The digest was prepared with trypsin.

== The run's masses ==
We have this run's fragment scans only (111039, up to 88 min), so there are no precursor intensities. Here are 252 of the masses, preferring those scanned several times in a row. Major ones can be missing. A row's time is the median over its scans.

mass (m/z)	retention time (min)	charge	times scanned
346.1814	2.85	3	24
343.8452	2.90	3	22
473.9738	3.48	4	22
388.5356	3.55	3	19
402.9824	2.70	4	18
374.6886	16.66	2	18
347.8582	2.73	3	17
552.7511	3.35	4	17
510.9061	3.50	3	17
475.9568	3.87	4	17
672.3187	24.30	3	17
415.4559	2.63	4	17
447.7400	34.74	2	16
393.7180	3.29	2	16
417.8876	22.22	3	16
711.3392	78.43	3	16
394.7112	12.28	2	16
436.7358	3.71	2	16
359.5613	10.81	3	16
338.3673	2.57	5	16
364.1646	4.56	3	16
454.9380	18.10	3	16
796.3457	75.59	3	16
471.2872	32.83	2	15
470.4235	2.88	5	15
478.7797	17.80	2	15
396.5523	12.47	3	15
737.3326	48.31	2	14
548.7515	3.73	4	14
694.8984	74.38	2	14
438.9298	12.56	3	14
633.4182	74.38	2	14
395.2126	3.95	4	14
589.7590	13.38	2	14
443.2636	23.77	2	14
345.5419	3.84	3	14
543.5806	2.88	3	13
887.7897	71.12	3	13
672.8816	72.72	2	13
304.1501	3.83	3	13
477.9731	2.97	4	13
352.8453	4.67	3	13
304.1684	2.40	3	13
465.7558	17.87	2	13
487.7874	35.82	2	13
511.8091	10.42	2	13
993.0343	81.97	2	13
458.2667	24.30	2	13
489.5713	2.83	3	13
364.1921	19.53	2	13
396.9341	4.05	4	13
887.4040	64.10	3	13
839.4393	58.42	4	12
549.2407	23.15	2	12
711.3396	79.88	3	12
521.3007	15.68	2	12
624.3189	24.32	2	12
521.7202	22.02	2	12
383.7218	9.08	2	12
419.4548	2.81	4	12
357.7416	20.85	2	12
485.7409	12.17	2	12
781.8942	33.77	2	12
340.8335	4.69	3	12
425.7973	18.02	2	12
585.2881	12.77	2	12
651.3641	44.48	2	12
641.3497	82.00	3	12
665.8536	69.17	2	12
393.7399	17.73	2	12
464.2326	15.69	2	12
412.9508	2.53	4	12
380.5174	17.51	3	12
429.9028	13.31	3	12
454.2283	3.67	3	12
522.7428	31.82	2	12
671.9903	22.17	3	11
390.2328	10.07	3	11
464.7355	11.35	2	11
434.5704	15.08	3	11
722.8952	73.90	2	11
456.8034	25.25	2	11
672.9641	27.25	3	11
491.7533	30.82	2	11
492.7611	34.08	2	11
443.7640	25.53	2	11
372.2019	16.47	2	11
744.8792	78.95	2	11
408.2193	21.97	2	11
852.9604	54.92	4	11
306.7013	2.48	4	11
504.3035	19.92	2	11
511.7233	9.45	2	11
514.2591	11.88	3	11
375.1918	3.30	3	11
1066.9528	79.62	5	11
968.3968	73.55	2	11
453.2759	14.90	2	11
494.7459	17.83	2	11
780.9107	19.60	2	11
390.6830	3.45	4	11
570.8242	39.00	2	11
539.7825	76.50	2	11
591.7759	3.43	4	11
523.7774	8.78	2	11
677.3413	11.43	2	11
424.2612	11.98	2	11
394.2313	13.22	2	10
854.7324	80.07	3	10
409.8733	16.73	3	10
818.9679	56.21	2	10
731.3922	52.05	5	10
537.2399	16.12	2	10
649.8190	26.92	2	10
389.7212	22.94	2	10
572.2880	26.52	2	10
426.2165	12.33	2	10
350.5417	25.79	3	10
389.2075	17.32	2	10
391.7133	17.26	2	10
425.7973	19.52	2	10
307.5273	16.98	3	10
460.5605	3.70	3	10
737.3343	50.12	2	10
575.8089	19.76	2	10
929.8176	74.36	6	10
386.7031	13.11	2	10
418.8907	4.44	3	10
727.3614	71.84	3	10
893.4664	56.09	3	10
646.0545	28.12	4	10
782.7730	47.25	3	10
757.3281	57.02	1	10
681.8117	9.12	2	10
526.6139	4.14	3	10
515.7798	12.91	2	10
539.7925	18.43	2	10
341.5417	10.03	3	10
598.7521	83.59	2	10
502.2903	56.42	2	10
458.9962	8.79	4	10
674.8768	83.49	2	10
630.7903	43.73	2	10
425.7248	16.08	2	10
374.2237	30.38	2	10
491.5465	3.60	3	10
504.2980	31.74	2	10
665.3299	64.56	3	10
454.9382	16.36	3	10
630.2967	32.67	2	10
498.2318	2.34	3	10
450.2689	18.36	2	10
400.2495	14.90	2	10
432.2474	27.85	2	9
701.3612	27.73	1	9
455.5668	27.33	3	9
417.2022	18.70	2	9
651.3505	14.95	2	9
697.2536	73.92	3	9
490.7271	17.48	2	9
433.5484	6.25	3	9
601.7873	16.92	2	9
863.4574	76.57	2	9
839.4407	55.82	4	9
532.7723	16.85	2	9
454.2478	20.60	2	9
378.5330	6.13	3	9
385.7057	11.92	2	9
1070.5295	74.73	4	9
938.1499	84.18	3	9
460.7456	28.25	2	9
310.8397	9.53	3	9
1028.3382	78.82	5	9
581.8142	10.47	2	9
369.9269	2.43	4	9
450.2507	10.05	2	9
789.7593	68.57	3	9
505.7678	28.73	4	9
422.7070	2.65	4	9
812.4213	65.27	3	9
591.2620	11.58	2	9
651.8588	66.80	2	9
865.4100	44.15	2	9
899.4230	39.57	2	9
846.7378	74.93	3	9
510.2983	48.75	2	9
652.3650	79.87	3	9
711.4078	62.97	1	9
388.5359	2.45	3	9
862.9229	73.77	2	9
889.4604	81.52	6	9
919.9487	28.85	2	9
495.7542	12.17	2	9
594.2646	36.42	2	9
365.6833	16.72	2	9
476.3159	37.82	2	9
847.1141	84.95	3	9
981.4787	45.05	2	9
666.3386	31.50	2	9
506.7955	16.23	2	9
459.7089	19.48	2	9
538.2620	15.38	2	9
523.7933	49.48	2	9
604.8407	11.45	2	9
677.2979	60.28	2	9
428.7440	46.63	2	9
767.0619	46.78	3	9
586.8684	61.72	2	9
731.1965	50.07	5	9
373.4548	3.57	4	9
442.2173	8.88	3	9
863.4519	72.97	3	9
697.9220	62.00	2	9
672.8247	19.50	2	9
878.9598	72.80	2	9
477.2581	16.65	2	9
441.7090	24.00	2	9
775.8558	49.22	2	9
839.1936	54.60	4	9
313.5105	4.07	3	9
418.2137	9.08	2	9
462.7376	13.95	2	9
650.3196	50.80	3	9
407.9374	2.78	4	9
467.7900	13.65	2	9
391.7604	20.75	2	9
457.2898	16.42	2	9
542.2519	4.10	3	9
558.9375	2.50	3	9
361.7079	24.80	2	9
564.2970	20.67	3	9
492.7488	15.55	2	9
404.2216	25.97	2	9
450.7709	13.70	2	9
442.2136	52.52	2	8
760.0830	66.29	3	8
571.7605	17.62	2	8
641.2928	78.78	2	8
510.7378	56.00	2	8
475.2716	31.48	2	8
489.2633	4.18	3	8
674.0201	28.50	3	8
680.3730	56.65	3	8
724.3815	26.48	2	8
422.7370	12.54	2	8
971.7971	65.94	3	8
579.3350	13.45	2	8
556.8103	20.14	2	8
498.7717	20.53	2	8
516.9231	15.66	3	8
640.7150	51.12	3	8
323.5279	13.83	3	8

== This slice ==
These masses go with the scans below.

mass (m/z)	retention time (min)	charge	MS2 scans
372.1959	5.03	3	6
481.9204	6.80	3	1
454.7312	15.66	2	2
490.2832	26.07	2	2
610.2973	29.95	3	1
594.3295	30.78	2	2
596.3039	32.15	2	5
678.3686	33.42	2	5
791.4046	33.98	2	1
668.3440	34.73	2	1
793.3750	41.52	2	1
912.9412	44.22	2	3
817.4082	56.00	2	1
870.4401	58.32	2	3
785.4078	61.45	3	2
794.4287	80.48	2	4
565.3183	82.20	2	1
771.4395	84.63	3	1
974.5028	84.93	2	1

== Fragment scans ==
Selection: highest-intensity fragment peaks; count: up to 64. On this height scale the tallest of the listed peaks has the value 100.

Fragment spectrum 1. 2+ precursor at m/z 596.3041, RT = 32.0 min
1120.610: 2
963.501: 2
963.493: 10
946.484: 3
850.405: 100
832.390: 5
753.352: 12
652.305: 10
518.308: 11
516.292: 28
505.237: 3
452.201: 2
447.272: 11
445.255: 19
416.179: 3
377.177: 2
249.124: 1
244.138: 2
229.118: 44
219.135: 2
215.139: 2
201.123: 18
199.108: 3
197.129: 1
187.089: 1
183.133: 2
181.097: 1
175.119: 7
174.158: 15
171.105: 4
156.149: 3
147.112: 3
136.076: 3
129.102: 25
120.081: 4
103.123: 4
What it could be: {"VEIPTFQSDR": "99%"}
Peaks accounted for:
- 850.405: y7
- 229.118: b2
- 201.123: a2
- 753.352: y6
- 652.305: y5
- 963.493: y8
- 175.119: y1
- 832.390: y7-H2O
- 120.081: immonium F
- 505.237: y4
- 199.108: internal-PT
- 377.177: y3
- 181.097: internal-PT-H2O
- 249.124: internal-TF

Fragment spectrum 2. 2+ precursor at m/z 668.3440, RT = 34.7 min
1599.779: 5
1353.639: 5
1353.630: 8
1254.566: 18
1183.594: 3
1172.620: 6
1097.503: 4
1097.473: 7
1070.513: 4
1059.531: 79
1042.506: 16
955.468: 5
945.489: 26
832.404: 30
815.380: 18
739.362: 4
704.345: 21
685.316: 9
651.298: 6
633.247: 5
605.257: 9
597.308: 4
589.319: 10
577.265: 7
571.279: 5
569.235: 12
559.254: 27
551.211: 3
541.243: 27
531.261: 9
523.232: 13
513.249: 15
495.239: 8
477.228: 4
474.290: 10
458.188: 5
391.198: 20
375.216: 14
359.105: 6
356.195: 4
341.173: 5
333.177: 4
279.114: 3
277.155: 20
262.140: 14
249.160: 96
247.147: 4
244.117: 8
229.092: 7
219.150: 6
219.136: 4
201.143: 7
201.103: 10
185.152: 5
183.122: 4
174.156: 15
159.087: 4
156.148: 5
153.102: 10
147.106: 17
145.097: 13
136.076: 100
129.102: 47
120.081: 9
What it could be: {"YINLQDDVIDK": "99%"}
Peaks accounted for:
- 136.076: immonium Y
- 249.160: a2
- 1059.531: y9
- 129.102: y1-H2O
- 832.404: y7
- 945.489: y8
- 704.345: y6
- 277.155: b2
- 391.198: b3
- 815.380: y7-NH3
- 1042.506: y9-NH3
- 262.140: y2
- 589.319: y5
- 474.290: y4
- 1172.620: y10
- 458.188: internal-QDDV
- 356.195: internal-NLQ

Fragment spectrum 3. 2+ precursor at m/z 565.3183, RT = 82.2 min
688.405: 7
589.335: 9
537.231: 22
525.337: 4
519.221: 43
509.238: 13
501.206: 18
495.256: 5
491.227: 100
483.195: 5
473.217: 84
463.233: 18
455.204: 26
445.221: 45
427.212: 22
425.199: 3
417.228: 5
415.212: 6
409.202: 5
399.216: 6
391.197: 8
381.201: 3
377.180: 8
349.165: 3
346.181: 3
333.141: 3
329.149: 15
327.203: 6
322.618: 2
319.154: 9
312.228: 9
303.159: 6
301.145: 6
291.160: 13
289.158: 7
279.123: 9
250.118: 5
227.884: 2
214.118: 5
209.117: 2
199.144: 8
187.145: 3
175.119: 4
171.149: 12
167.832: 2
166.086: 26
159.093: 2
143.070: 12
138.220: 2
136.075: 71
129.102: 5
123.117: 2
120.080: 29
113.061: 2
What it could be: {"VVLVNYIYF": "80%", "something else": "20%"}
Peaks accounted for:
- 136.075: immonium Y
- 120.080: immonium F
- 166.086: y1
- 329.149: y2
- 171.149: a2
- 312.228: b3
- 377.180: internal-VNY
- 391.197: internal-NYI
- 199.144: b2
- 688.405: b6
- 327.203: internal-LVN
- 525.337: b5

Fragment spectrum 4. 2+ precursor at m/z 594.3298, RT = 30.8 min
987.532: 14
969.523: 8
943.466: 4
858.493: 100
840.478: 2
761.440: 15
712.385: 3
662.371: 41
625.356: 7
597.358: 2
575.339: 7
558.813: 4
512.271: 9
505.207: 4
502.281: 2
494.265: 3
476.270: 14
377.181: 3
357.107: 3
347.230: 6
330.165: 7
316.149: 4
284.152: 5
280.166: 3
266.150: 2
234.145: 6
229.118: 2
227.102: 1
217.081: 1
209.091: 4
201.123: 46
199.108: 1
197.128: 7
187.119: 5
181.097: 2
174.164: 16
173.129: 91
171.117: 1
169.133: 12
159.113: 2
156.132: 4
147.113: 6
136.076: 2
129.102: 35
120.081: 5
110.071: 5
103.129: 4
What it could be: {"SLEPVSVELSK": "99%"}
Peaks accounted for:
- 858.493: y8
- 173.129: a2
- 201.123: b2
- 662.371: y6
- 129.102: y1-H2O
- 761.440: y7
- 987.532: y9
- 476.270: y4
- 169.133: internal-PV-CO
- 512.271: internal-PVSVE
- 969.523: y9-H2O
- 330.165: b3
- 625.356: internal-PVSVEL
- 575.339: y5
- 197.128: internal-PV
- 147.113: y1
- 234.145: y2
- 347.230: y3
- 209.091: internal-EP-H2O
- 316.149: internal-SVE
- 712.385: b7
- 840.478: y8-H2O
- 229.118: internal-VE
- 199.108: internal-EP-CO
- 227.102: internal-EP

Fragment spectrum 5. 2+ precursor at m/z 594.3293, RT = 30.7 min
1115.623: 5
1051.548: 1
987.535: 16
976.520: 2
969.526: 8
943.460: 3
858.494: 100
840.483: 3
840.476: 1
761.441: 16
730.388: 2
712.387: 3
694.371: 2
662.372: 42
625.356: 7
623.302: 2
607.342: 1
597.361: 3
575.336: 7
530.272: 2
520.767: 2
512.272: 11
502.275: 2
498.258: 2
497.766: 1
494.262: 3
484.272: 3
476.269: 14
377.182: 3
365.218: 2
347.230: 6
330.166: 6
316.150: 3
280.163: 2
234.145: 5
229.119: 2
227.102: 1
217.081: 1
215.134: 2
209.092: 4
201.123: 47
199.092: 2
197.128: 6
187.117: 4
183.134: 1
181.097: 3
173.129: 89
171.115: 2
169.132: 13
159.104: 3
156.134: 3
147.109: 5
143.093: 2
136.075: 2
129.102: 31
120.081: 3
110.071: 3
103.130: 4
Same precursor as scan 4 and at about the same time. Shared peaks include that scan's y2, y3, y4, y5, y6, y7, y8 and y9.
What it could be: {"SLEPVSVELSK": "99%"}
Peaks accounted for:
- 858.494: y8
- 173.129: a2
- 201.123: b2
- 662.372: y6
- 129.102: y1-H2O
- 987.535: y9
- 761.441: y7
- 476.269: y4
- 169.132: internal-PV-CO
- 512.272: internal-PVSVE
- 969.526: y9-H2O
- 625.356: internal-PVSVEL
- 575.336: y5
- 330.166: b3
- 347.230: y3
- 197.128: internal-PV
- 234.145: y2
- 209.092: internal-EP-H2O
- 840.483: y8-H2O
- 316.150: internal-SVE
- 712.387: b7
- 229.119: internal-VE
- 694.371: b7-H2O
- 227.102: internal-EP

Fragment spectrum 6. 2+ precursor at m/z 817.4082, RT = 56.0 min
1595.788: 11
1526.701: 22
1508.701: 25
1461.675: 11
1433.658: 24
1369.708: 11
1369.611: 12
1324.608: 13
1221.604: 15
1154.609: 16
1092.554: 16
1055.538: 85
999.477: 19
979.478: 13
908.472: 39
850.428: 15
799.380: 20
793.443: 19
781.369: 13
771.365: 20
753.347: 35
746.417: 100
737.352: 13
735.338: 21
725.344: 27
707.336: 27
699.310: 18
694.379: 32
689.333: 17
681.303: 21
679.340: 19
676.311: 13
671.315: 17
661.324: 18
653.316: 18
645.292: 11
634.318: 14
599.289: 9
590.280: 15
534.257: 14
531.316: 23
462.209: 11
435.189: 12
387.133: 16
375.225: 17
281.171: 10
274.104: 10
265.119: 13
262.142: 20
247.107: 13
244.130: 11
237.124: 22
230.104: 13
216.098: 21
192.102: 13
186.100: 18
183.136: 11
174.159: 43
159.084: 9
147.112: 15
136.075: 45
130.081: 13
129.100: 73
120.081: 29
What it could be: {"NANLELELFGAAEDK": "90%"}
Peaks accounted for:
- 120.081: immonium F
- 262.142: y2
- 1092.554: y10
- 147.112: y1
- 590.280: y6
- 1221.604: y11
- 850.428: y8
- 979.478: y9
- 737.352: y7
- 244.130: y2-H2O

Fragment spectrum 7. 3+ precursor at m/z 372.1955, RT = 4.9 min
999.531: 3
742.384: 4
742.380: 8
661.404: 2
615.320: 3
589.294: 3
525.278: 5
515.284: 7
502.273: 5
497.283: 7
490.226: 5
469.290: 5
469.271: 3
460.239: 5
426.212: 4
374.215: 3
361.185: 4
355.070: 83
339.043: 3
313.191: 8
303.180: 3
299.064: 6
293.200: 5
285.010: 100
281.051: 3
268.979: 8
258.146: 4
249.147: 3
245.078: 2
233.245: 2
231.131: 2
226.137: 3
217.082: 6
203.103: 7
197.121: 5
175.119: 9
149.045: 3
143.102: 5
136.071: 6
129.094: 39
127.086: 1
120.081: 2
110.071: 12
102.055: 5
What it could be: {"GRDPVVEGER selected as M+1": "75%", "something else": "25%"}
Peaks accounted for:
- 175.119: y1
- 497.283: a5
- 490.226: y4
- 102.055: immonium E
- 525.278: b5
- 361.185: y3
- 426.212: b4
- 589.294: y5

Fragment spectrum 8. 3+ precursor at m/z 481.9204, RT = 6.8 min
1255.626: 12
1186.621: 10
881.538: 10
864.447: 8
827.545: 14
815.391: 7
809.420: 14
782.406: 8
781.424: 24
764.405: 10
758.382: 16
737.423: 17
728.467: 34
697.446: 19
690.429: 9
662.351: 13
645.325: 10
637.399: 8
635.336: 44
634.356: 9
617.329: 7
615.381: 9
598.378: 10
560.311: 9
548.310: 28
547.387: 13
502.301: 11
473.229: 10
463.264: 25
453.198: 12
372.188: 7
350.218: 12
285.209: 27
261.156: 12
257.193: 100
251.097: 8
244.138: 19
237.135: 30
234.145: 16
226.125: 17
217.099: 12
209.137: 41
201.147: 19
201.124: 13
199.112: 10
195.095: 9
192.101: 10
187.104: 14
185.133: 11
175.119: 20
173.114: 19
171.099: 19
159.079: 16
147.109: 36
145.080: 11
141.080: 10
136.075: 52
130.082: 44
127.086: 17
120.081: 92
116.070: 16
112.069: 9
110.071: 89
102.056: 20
What it could be: {"KKEEFFSGSAVSK": "90%"}
Peaks accounted for:
- 120.081: immonium F
- 635.336: y7
- 548.310: y6
- 781.424: a6
- 102.056: immonium E
- 234.145: y2
- 809.420: b6
- 662.351: b5
- 645.325: b5-NH3
- 634.356: a5
- 782.406: y8
- 617.329: y7-H2O
Probable co-eluting peptide: HVIILQNK [z=2] - b2 237.135, y2 261.156, b3 350.218, y4 502.301, y5 615.381, y6 728.467

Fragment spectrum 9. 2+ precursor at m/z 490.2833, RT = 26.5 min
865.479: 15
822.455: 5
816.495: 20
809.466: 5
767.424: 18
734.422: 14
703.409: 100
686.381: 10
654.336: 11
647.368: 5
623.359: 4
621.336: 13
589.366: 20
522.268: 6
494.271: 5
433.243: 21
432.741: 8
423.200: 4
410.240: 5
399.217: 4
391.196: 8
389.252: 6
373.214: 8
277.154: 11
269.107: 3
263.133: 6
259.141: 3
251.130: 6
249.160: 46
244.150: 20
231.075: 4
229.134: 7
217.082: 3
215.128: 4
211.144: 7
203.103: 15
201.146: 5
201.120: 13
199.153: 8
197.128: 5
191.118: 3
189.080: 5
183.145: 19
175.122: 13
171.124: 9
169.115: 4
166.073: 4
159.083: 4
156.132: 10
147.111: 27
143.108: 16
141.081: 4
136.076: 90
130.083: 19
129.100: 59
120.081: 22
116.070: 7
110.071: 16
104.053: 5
What it could be: {"YLNVTLTR": "60%", "YLNSLKNK": "40%"}
Peaks accounted for (first sequence):
- 703.409: y6
- 136.076: immonium Y
- 249.160: a2
- 816.495: y7
- 589.366: y5
- 175.122: y1
- 277.154: b2
- 686.381: b6-H2O
- 391.196: b3
- 389.252: y3
- 259.141: b2-H2O

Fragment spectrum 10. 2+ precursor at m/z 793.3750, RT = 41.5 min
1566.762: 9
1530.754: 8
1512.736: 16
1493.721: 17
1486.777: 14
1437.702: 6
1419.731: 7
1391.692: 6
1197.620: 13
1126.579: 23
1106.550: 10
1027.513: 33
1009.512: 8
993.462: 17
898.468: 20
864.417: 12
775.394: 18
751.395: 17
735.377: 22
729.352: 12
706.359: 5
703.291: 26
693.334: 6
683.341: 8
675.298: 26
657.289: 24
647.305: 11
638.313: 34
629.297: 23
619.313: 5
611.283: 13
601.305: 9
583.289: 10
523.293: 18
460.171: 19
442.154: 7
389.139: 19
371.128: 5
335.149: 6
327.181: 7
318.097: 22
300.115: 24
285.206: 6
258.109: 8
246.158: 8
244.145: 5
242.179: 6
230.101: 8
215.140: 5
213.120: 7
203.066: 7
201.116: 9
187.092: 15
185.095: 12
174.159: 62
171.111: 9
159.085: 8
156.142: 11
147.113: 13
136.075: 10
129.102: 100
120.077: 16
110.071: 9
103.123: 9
What it could be: {"DSDAAVEFIN[+0.9840]NYVK": "95%", "DSDAAVEFINN[+0.9840]YVK": "5%"}
Peaks accounted for (first sequence):
- 129.102: y1-H2O
- 638.313: y5
- 1027.513: y8
- 1126.579: y9
- 318.097: b3
- 898.468: y7
- 460.171: b5
- 523.293: y4
- 751.395: y6
- 147.113: y1
- 1197.620: y10
- 136.075: immonium Y
- 683.341: y12-H2O++
- 1009.512: y8-H2O
- 258.109: internal-DAA
- 442.154: b5-H2O
- 203.066: b2

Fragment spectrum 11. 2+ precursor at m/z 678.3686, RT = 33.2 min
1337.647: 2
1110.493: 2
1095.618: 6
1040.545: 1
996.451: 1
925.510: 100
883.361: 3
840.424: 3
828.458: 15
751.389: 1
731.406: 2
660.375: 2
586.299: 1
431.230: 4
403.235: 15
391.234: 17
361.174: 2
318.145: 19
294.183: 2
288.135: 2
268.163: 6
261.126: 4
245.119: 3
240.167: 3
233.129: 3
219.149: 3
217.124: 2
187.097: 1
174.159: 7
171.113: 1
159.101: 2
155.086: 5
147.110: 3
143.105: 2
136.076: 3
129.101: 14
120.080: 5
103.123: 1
What it could be: {"YPGIPPASVGIER": "99%"}
Peaks accounted for:
- 925.510: y9
- 318.145: b3
- 403.235: a4
- 828.458: y8
- 1095.618: y11
- 431.230: b4
- 261.126: b2
- 136.076: immonium Y
- 233.129: a2
- 731.406: y7
- 660.375: y6
- 171.113: internal-GI

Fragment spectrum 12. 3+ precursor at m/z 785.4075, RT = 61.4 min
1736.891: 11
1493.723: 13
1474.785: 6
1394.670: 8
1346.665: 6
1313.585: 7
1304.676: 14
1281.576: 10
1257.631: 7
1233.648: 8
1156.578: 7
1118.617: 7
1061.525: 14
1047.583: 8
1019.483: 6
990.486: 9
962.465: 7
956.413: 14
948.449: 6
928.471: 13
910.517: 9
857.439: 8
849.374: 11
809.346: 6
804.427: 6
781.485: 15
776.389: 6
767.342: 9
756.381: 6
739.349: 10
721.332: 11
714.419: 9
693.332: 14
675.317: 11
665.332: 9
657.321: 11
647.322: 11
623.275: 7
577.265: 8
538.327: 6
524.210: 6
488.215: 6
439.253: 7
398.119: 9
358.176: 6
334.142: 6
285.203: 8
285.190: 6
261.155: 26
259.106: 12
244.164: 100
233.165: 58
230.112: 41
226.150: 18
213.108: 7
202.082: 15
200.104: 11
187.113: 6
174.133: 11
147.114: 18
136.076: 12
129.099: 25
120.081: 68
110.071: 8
What it could be: {"IFNSGVFDAVADAHEPIDLVPK": "99%"}
Peaks accounted for:
- 244.164: y2
- 120.081: immonium F
- 233.165: a2
- 261.155: b2
- 147.114: y1
- 202.082: internal-NS
- 781.485: y7
- 1304.676: y12
- 1736.891: y16
- 910.517: y8
- 1047.583: y9
- 110.071: immonium H
- 1233.648: y11
- 1118.617: y10
- 439.253: internal-PIDL
- 1474.785: y14
- 358.176: b3-NH3
- 334.142: internal-FDA

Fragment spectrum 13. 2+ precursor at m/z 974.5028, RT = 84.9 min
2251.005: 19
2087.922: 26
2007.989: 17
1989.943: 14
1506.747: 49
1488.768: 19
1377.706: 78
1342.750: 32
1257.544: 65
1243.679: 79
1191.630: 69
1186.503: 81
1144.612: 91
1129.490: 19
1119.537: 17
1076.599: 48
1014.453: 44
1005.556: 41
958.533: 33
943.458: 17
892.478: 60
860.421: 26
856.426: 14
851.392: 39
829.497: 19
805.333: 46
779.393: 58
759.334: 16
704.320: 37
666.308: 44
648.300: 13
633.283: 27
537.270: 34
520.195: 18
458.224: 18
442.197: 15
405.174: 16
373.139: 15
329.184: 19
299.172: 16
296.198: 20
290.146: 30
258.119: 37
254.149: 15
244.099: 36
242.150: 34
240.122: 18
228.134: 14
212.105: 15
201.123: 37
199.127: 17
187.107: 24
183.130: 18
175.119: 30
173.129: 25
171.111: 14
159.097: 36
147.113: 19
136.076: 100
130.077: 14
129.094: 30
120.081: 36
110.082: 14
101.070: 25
What it could be: {"ISLQEWDALLLENFEK": "99%"}
Peaks accounted for:
- 1377.706: y11
- 1191.630: y10
- 892.478: y7
- 779.393: y6
- 1506.747: y12
- 1076.599: y9
- 666.308: y5
- 1005.556: y8
- 201.123: b2
- 120.081: immonium F
- 537.270: y4
- 101.070: immonium Q
- 173.129: a2
- 296.198: b3-H2O
- 329.184: internal-SLQ
- 147.113: y1
- 458.224: internal-SLQE
- 943.458: b8
- 648.300: y5-H2O

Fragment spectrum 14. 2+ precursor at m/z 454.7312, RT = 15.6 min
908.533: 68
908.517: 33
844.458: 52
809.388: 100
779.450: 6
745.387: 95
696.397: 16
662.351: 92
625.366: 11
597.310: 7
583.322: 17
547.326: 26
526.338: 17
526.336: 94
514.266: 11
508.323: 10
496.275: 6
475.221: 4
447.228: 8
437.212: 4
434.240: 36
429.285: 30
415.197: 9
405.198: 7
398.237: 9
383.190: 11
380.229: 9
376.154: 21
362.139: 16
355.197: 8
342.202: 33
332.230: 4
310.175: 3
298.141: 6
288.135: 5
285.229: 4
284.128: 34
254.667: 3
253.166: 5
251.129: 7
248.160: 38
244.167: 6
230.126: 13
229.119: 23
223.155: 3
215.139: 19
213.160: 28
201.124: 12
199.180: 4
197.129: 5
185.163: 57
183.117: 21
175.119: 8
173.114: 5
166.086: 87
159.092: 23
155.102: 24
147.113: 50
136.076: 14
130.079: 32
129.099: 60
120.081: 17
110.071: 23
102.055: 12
What it could be: {"VM[+15.9949]DIWTK": "99%"}
Peaks accounted for:
- 809.388: y6
- 745.387: y6-CH4SO
- 662.351: y5
- 147.113: y1
- 248.160: y2
- 434.240: y3
- 547.326: y4
- 159.092: immonium W
- 376.154: internal-M[+15.9949]DI
- 362.139: b3
- 415.197: internal-DIW
- 447.228: a4
- 405.198: y6++
- 298.141: b3-CH4SO
- 475.221: b4

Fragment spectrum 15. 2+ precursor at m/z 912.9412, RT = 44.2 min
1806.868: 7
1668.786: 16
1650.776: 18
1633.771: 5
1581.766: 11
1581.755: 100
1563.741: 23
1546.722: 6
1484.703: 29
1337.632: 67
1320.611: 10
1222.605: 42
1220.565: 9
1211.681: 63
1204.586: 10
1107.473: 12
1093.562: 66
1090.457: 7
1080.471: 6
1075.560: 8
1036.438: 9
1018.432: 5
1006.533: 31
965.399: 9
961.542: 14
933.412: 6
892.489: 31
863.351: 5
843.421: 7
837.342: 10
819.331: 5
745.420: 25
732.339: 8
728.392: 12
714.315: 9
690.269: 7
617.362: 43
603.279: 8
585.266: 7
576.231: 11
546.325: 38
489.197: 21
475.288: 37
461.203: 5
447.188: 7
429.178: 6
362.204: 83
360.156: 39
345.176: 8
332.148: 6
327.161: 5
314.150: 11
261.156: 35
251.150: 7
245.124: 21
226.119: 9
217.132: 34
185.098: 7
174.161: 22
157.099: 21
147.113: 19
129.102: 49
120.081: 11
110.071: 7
What it could be: {"VGSPFDESNFQAAITNK": "99%"}
Peaks accounted for:
- 1581.755: y14
- 362.204: y3
- 1337.632: y12
- 1093.562: y10
- 129.102: a2
- 617.362: y6
- 1222.605: y11
- 360.156: internal-PFD
- 546.325: y5
- 475.288: y4
- 261.156: y2
- 892.489: y8
- 1006.533: y9
- 1484.703: y13
- 745.420: y7
- 1563.741: y14-H2O
- 157.099: b2
- 489.197: internal-PFDE
- 147.113: y1
- 1650.776: y15-H2O
- 1668.786: y15
- 728.392: y7-NH3
- 120.081: immonium F
- 576.231: internal-PFDES
- 1320.611: y12-NH3
- 1204.586: y11-H2O
- 226.119: b3-H2O
- 714.315: b7-H2O
- 345.176: y3-NH3
- 1075.560: y10-H2O
- 603.279: b6
- 447.188: internal-SPFD
- 585.266: b6-H2O
- 690.269: internal-PFDESN
- 1080.471: b10
- 1546.722: b15-H2O

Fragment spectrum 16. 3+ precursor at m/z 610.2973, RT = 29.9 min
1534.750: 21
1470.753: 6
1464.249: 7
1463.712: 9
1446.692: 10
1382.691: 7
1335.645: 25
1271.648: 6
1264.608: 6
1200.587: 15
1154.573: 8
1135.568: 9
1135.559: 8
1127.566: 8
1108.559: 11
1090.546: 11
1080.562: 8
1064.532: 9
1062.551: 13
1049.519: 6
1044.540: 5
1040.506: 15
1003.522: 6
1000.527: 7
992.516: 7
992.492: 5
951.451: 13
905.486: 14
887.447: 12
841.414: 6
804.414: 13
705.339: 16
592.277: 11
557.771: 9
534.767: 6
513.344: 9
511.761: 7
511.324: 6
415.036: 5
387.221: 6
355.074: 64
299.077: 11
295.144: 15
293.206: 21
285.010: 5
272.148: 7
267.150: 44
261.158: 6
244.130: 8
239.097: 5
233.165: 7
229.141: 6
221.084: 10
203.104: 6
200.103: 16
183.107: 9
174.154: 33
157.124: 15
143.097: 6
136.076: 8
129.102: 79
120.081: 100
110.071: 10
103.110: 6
What it could be: {"FFAQAEALM[+15.9949]VGKDEEK": "99%"}
Peaks accounted for:
- 120.081: immonium F
- 129.102: y1-H2O
- 267.150: a2
- 1335.645: y12
- 1534.750: y14
- 705.339: y6
- 295.144: b2
- 804.414: y7
- 951.451: y8
- 887.447: y8-CH4SO
- 1446.692: y13-NH3
- 1463.712: y13
- 1135.568: y10
- 1064.532: y9
- 1271.648: y12-CH4SO
- 1264.608: y11
- 203.104: y3++
- 1470.753: y14-CH4SO
- 841.414: y15++

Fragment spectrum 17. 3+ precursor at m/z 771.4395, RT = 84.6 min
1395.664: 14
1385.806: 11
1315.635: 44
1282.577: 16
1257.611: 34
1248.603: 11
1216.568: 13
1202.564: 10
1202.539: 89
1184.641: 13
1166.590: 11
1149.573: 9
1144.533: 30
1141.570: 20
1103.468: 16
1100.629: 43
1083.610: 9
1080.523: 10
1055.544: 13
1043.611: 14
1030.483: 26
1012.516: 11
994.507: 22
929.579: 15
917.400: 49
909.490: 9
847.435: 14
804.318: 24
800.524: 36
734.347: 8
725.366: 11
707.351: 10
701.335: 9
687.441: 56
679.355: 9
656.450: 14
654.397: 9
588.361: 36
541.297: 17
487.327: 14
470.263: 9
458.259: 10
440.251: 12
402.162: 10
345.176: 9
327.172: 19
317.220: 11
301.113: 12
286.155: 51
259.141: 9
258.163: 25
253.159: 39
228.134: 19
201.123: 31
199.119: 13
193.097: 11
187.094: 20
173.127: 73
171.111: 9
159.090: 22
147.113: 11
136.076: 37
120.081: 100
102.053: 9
What it could be: {"SIGSLPTSLAAITGNEIVTGLGIK": "99%"}
Peaks accounted for:
- 173.127: a2
- 687.441: y7
- 1100.629: y11
- 800.524: y8
- 201.123: b2
- 228.134: internal-GLG
- 327.172: b4-H2O
- 541.297: internal-PTSLAA
- 929.579: y9
- 487.327: y5
- 1043.611: y10
- 1184.641: y12-NH3
- 440.251: b5-H2O
- 301.113: internal-GNE
- 317.220: y3
- 1385.806: y14
- 147.113: y1
- 402.162: internal-TGNE
- 458.259: b5
- 909.490: b10-H2O
- 1083.610: y11-NH3
- 345.176: b4
- 470.263: internal-PTSLA

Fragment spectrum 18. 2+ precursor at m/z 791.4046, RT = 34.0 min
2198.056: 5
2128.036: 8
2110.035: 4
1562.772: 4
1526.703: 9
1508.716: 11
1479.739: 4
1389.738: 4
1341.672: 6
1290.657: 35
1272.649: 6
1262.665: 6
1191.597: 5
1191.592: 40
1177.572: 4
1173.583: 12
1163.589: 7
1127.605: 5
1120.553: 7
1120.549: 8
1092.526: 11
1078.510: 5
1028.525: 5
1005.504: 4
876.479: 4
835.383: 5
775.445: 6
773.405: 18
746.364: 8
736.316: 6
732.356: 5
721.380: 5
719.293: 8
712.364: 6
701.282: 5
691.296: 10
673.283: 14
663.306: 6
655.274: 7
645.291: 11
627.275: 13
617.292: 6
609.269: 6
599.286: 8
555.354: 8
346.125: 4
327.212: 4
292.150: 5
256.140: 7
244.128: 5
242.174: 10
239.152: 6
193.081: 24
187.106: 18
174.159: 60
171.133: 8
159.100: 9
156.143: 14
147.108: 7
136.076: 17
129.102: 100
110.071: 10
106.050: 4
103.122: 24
What it could be: {"LKDVVGYTEDAVVSS": "98%"}
Peaks accounted for:
- 1191.592: b11
- 1290.657: b12
- 193.081: y2
- 136.076: immonium Y
- 1173.583: b11-H2O
- 555.354: b5
- 1163.589: a11
- 1120.553: b10
- 775.445: b7
- 1262.665: a12
- 1272.649: b12-H2O
- 292.150: y3
- 1389.738: b13
- 106.050: y1
- 876.479: b8
- 346.125: internal-TED

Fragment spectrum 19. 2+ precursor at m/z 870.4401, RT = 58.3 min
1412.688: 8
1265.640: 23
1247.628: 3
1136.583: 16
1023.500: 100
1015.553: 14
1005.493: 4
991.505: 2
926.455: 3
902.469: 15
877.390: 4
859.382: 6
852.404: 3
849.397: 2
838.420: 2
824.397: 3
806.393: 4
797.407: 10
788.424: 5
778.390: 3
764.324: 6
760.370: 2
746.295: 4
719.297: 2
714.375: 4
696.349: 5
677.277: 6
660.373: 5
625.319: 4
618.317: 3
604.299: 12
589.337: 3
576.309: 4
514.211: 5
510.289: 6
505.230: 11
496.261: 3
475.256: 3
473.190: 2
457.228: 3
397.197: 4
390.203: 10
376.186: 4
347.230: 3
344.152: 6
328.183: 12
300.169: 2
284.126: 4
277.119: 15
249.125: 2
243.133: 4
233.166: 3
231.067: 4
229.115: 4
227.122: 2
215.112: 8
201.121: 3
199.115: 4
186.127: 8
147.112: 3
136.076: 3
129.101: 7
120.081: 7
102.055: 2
What it could be: {"VDIFEIPETGEYSIK": "99%"}
Peaks accounted for:
- 1023.500: y9
- 1265.640: y11
- 1136.583: y10
- 277.119: internal-FE
- 328.183: b3
- 604.299: b5
- 505.230: internal-DIFE
- 390.203: y7-H2O++
- 797.407: y7
- 1412.688: y12
- 120.081: immonium F
- 129.101: y1-H2O
- 677.277: internal-PETGEY
- 510.289: y4
- 696.349: y6
- 514.211: internal-PETGE
- 1005.493: y9-H2O
- 376.186: internal-DIF
- 243.133: internal-EI
- 926.455: y8
- 136.076: immonium Y
- 475.256: b4
- 1247.628: y11-H2O
- 147.112: y1
- 347.230: y3
- 102.055: immonium E
- 249.125: internal-FE-CO
Probable co-eluting peptide: DDLESYLNQAVEVSR [z=2] - b4 473.190, y7 788.424, y8 902.469, y9 1015.553

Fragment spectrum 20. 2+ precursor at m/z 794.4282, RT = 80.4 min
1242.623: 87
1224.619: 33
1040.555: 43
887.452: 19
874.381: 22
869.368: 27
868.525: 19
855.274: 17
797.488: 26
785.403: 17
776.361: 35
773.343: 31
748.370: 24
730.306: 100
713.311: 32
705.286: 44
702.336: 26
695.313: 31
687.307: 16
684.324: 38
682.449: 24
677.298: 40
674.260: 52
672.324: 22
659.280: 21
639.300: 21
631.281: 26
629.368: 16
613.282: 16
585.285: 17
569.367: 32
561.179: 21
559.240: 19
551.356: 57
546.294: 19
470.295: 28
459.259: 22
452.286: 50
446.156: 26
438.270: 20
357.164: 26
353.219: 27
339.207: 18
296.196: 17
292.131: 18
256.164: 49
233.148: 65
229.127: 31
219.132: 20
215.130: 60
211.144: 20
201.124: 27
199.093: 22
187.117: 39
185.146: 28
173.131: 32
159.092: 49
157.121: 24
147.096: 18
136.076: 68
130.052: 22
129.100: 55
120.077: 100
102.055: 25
What it could be: {"VGVLTVLDAGDSDILT": "99%"}
Peaks accounted for:
- 1242.623: b13
- 233.148: y2
- 551.356: b6-H2O
- 129.100: a2
- 452.286: b5-H2O
- 256.164: b3
- 1040.555: b11
- 1224.619: b13-H2O
- 569.367: b6
- 470.295: b5
- 702.336: y7-H2O
- 797.488: b8
- 102.055: y1-H2O
- 682.449: b7
- 868.525: b9

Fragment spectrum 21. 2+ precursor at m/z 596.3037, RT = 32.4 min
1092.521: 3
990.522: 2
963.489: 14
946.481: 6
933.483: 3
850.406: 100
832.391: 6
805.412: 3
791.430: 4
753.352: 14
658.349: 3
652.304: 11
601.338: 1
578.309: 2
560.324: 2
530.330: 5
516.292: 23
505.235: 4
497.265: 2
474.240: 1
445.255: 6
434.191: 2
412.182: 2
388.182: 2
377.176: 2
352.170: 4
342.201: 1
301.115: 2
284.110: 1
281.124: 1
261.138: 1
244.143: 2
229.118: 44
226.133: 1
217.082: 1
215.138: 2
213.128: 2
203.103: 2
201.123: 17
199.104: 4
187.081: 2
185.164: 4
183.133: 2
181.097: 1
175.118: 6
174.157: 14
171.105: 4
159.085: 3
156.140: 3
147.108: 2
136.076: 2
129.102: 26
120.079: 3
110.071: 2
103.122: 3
Same precursor as scan 1 and at about the same time. Shared peaks include that scan's b2, y1, y3, y4, y5, y6, y7 and y8.
What it could be: {"VEIPTFQSDR": "99%"}
Peaks accounted for:
- 850.406: y7
- 229.118: b2
- 201.123: a2
- 963.489: y8
- 753.352: y6
- 652.304: y5
- 175.118: y1
- 832.391: y7-H2O
- 505.235: y4
- 120.079: immonium F
- 1092.521: y9
- 377.176: y3
- 342.201: b3

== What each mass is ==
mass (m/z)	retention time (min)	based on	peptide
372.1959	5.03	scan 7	GRDPVVEGER selected as M+1 (uncertain)
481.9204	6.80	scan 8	KKEEFFSGSAVSK
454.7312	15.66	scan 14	VM[+15.9949]DIWTK
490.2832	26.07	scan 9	YLNVTLTR (uncertain)
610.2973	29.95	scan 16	FFAQAEALM[+15.9949]VGKDEEK
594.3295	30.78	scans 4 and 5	SLEPVSVELSK
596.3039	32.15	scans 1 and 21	VEIPTFQSDR
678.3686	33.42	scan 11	YPGIPPASVGIER
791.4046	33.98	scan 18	LKDVVGYTEDAVVSS
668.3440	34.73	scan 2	YINLQDDVIDK
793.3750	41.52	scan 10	DSDAAVEFIN[+0.9840]NYVK (site uncertain)
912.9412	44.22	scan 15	VGSPFDESNFQAAITNK
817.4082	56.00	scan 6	NANLELELFGAAEDK
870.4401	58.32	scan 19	VDIFEIPETGEYSIK
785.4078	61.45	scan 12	IFNSGVFDAVADAHEPIDLVPK
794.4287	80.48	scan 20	VGVLTVLDAGDSDILT
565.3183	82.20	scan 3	VVLVNYIYF (uncertain)
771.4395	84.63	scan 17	SIGSLPTSLAAITGNEIVTGLGIK
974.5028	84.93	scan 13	ISLQEWDALLLENFEK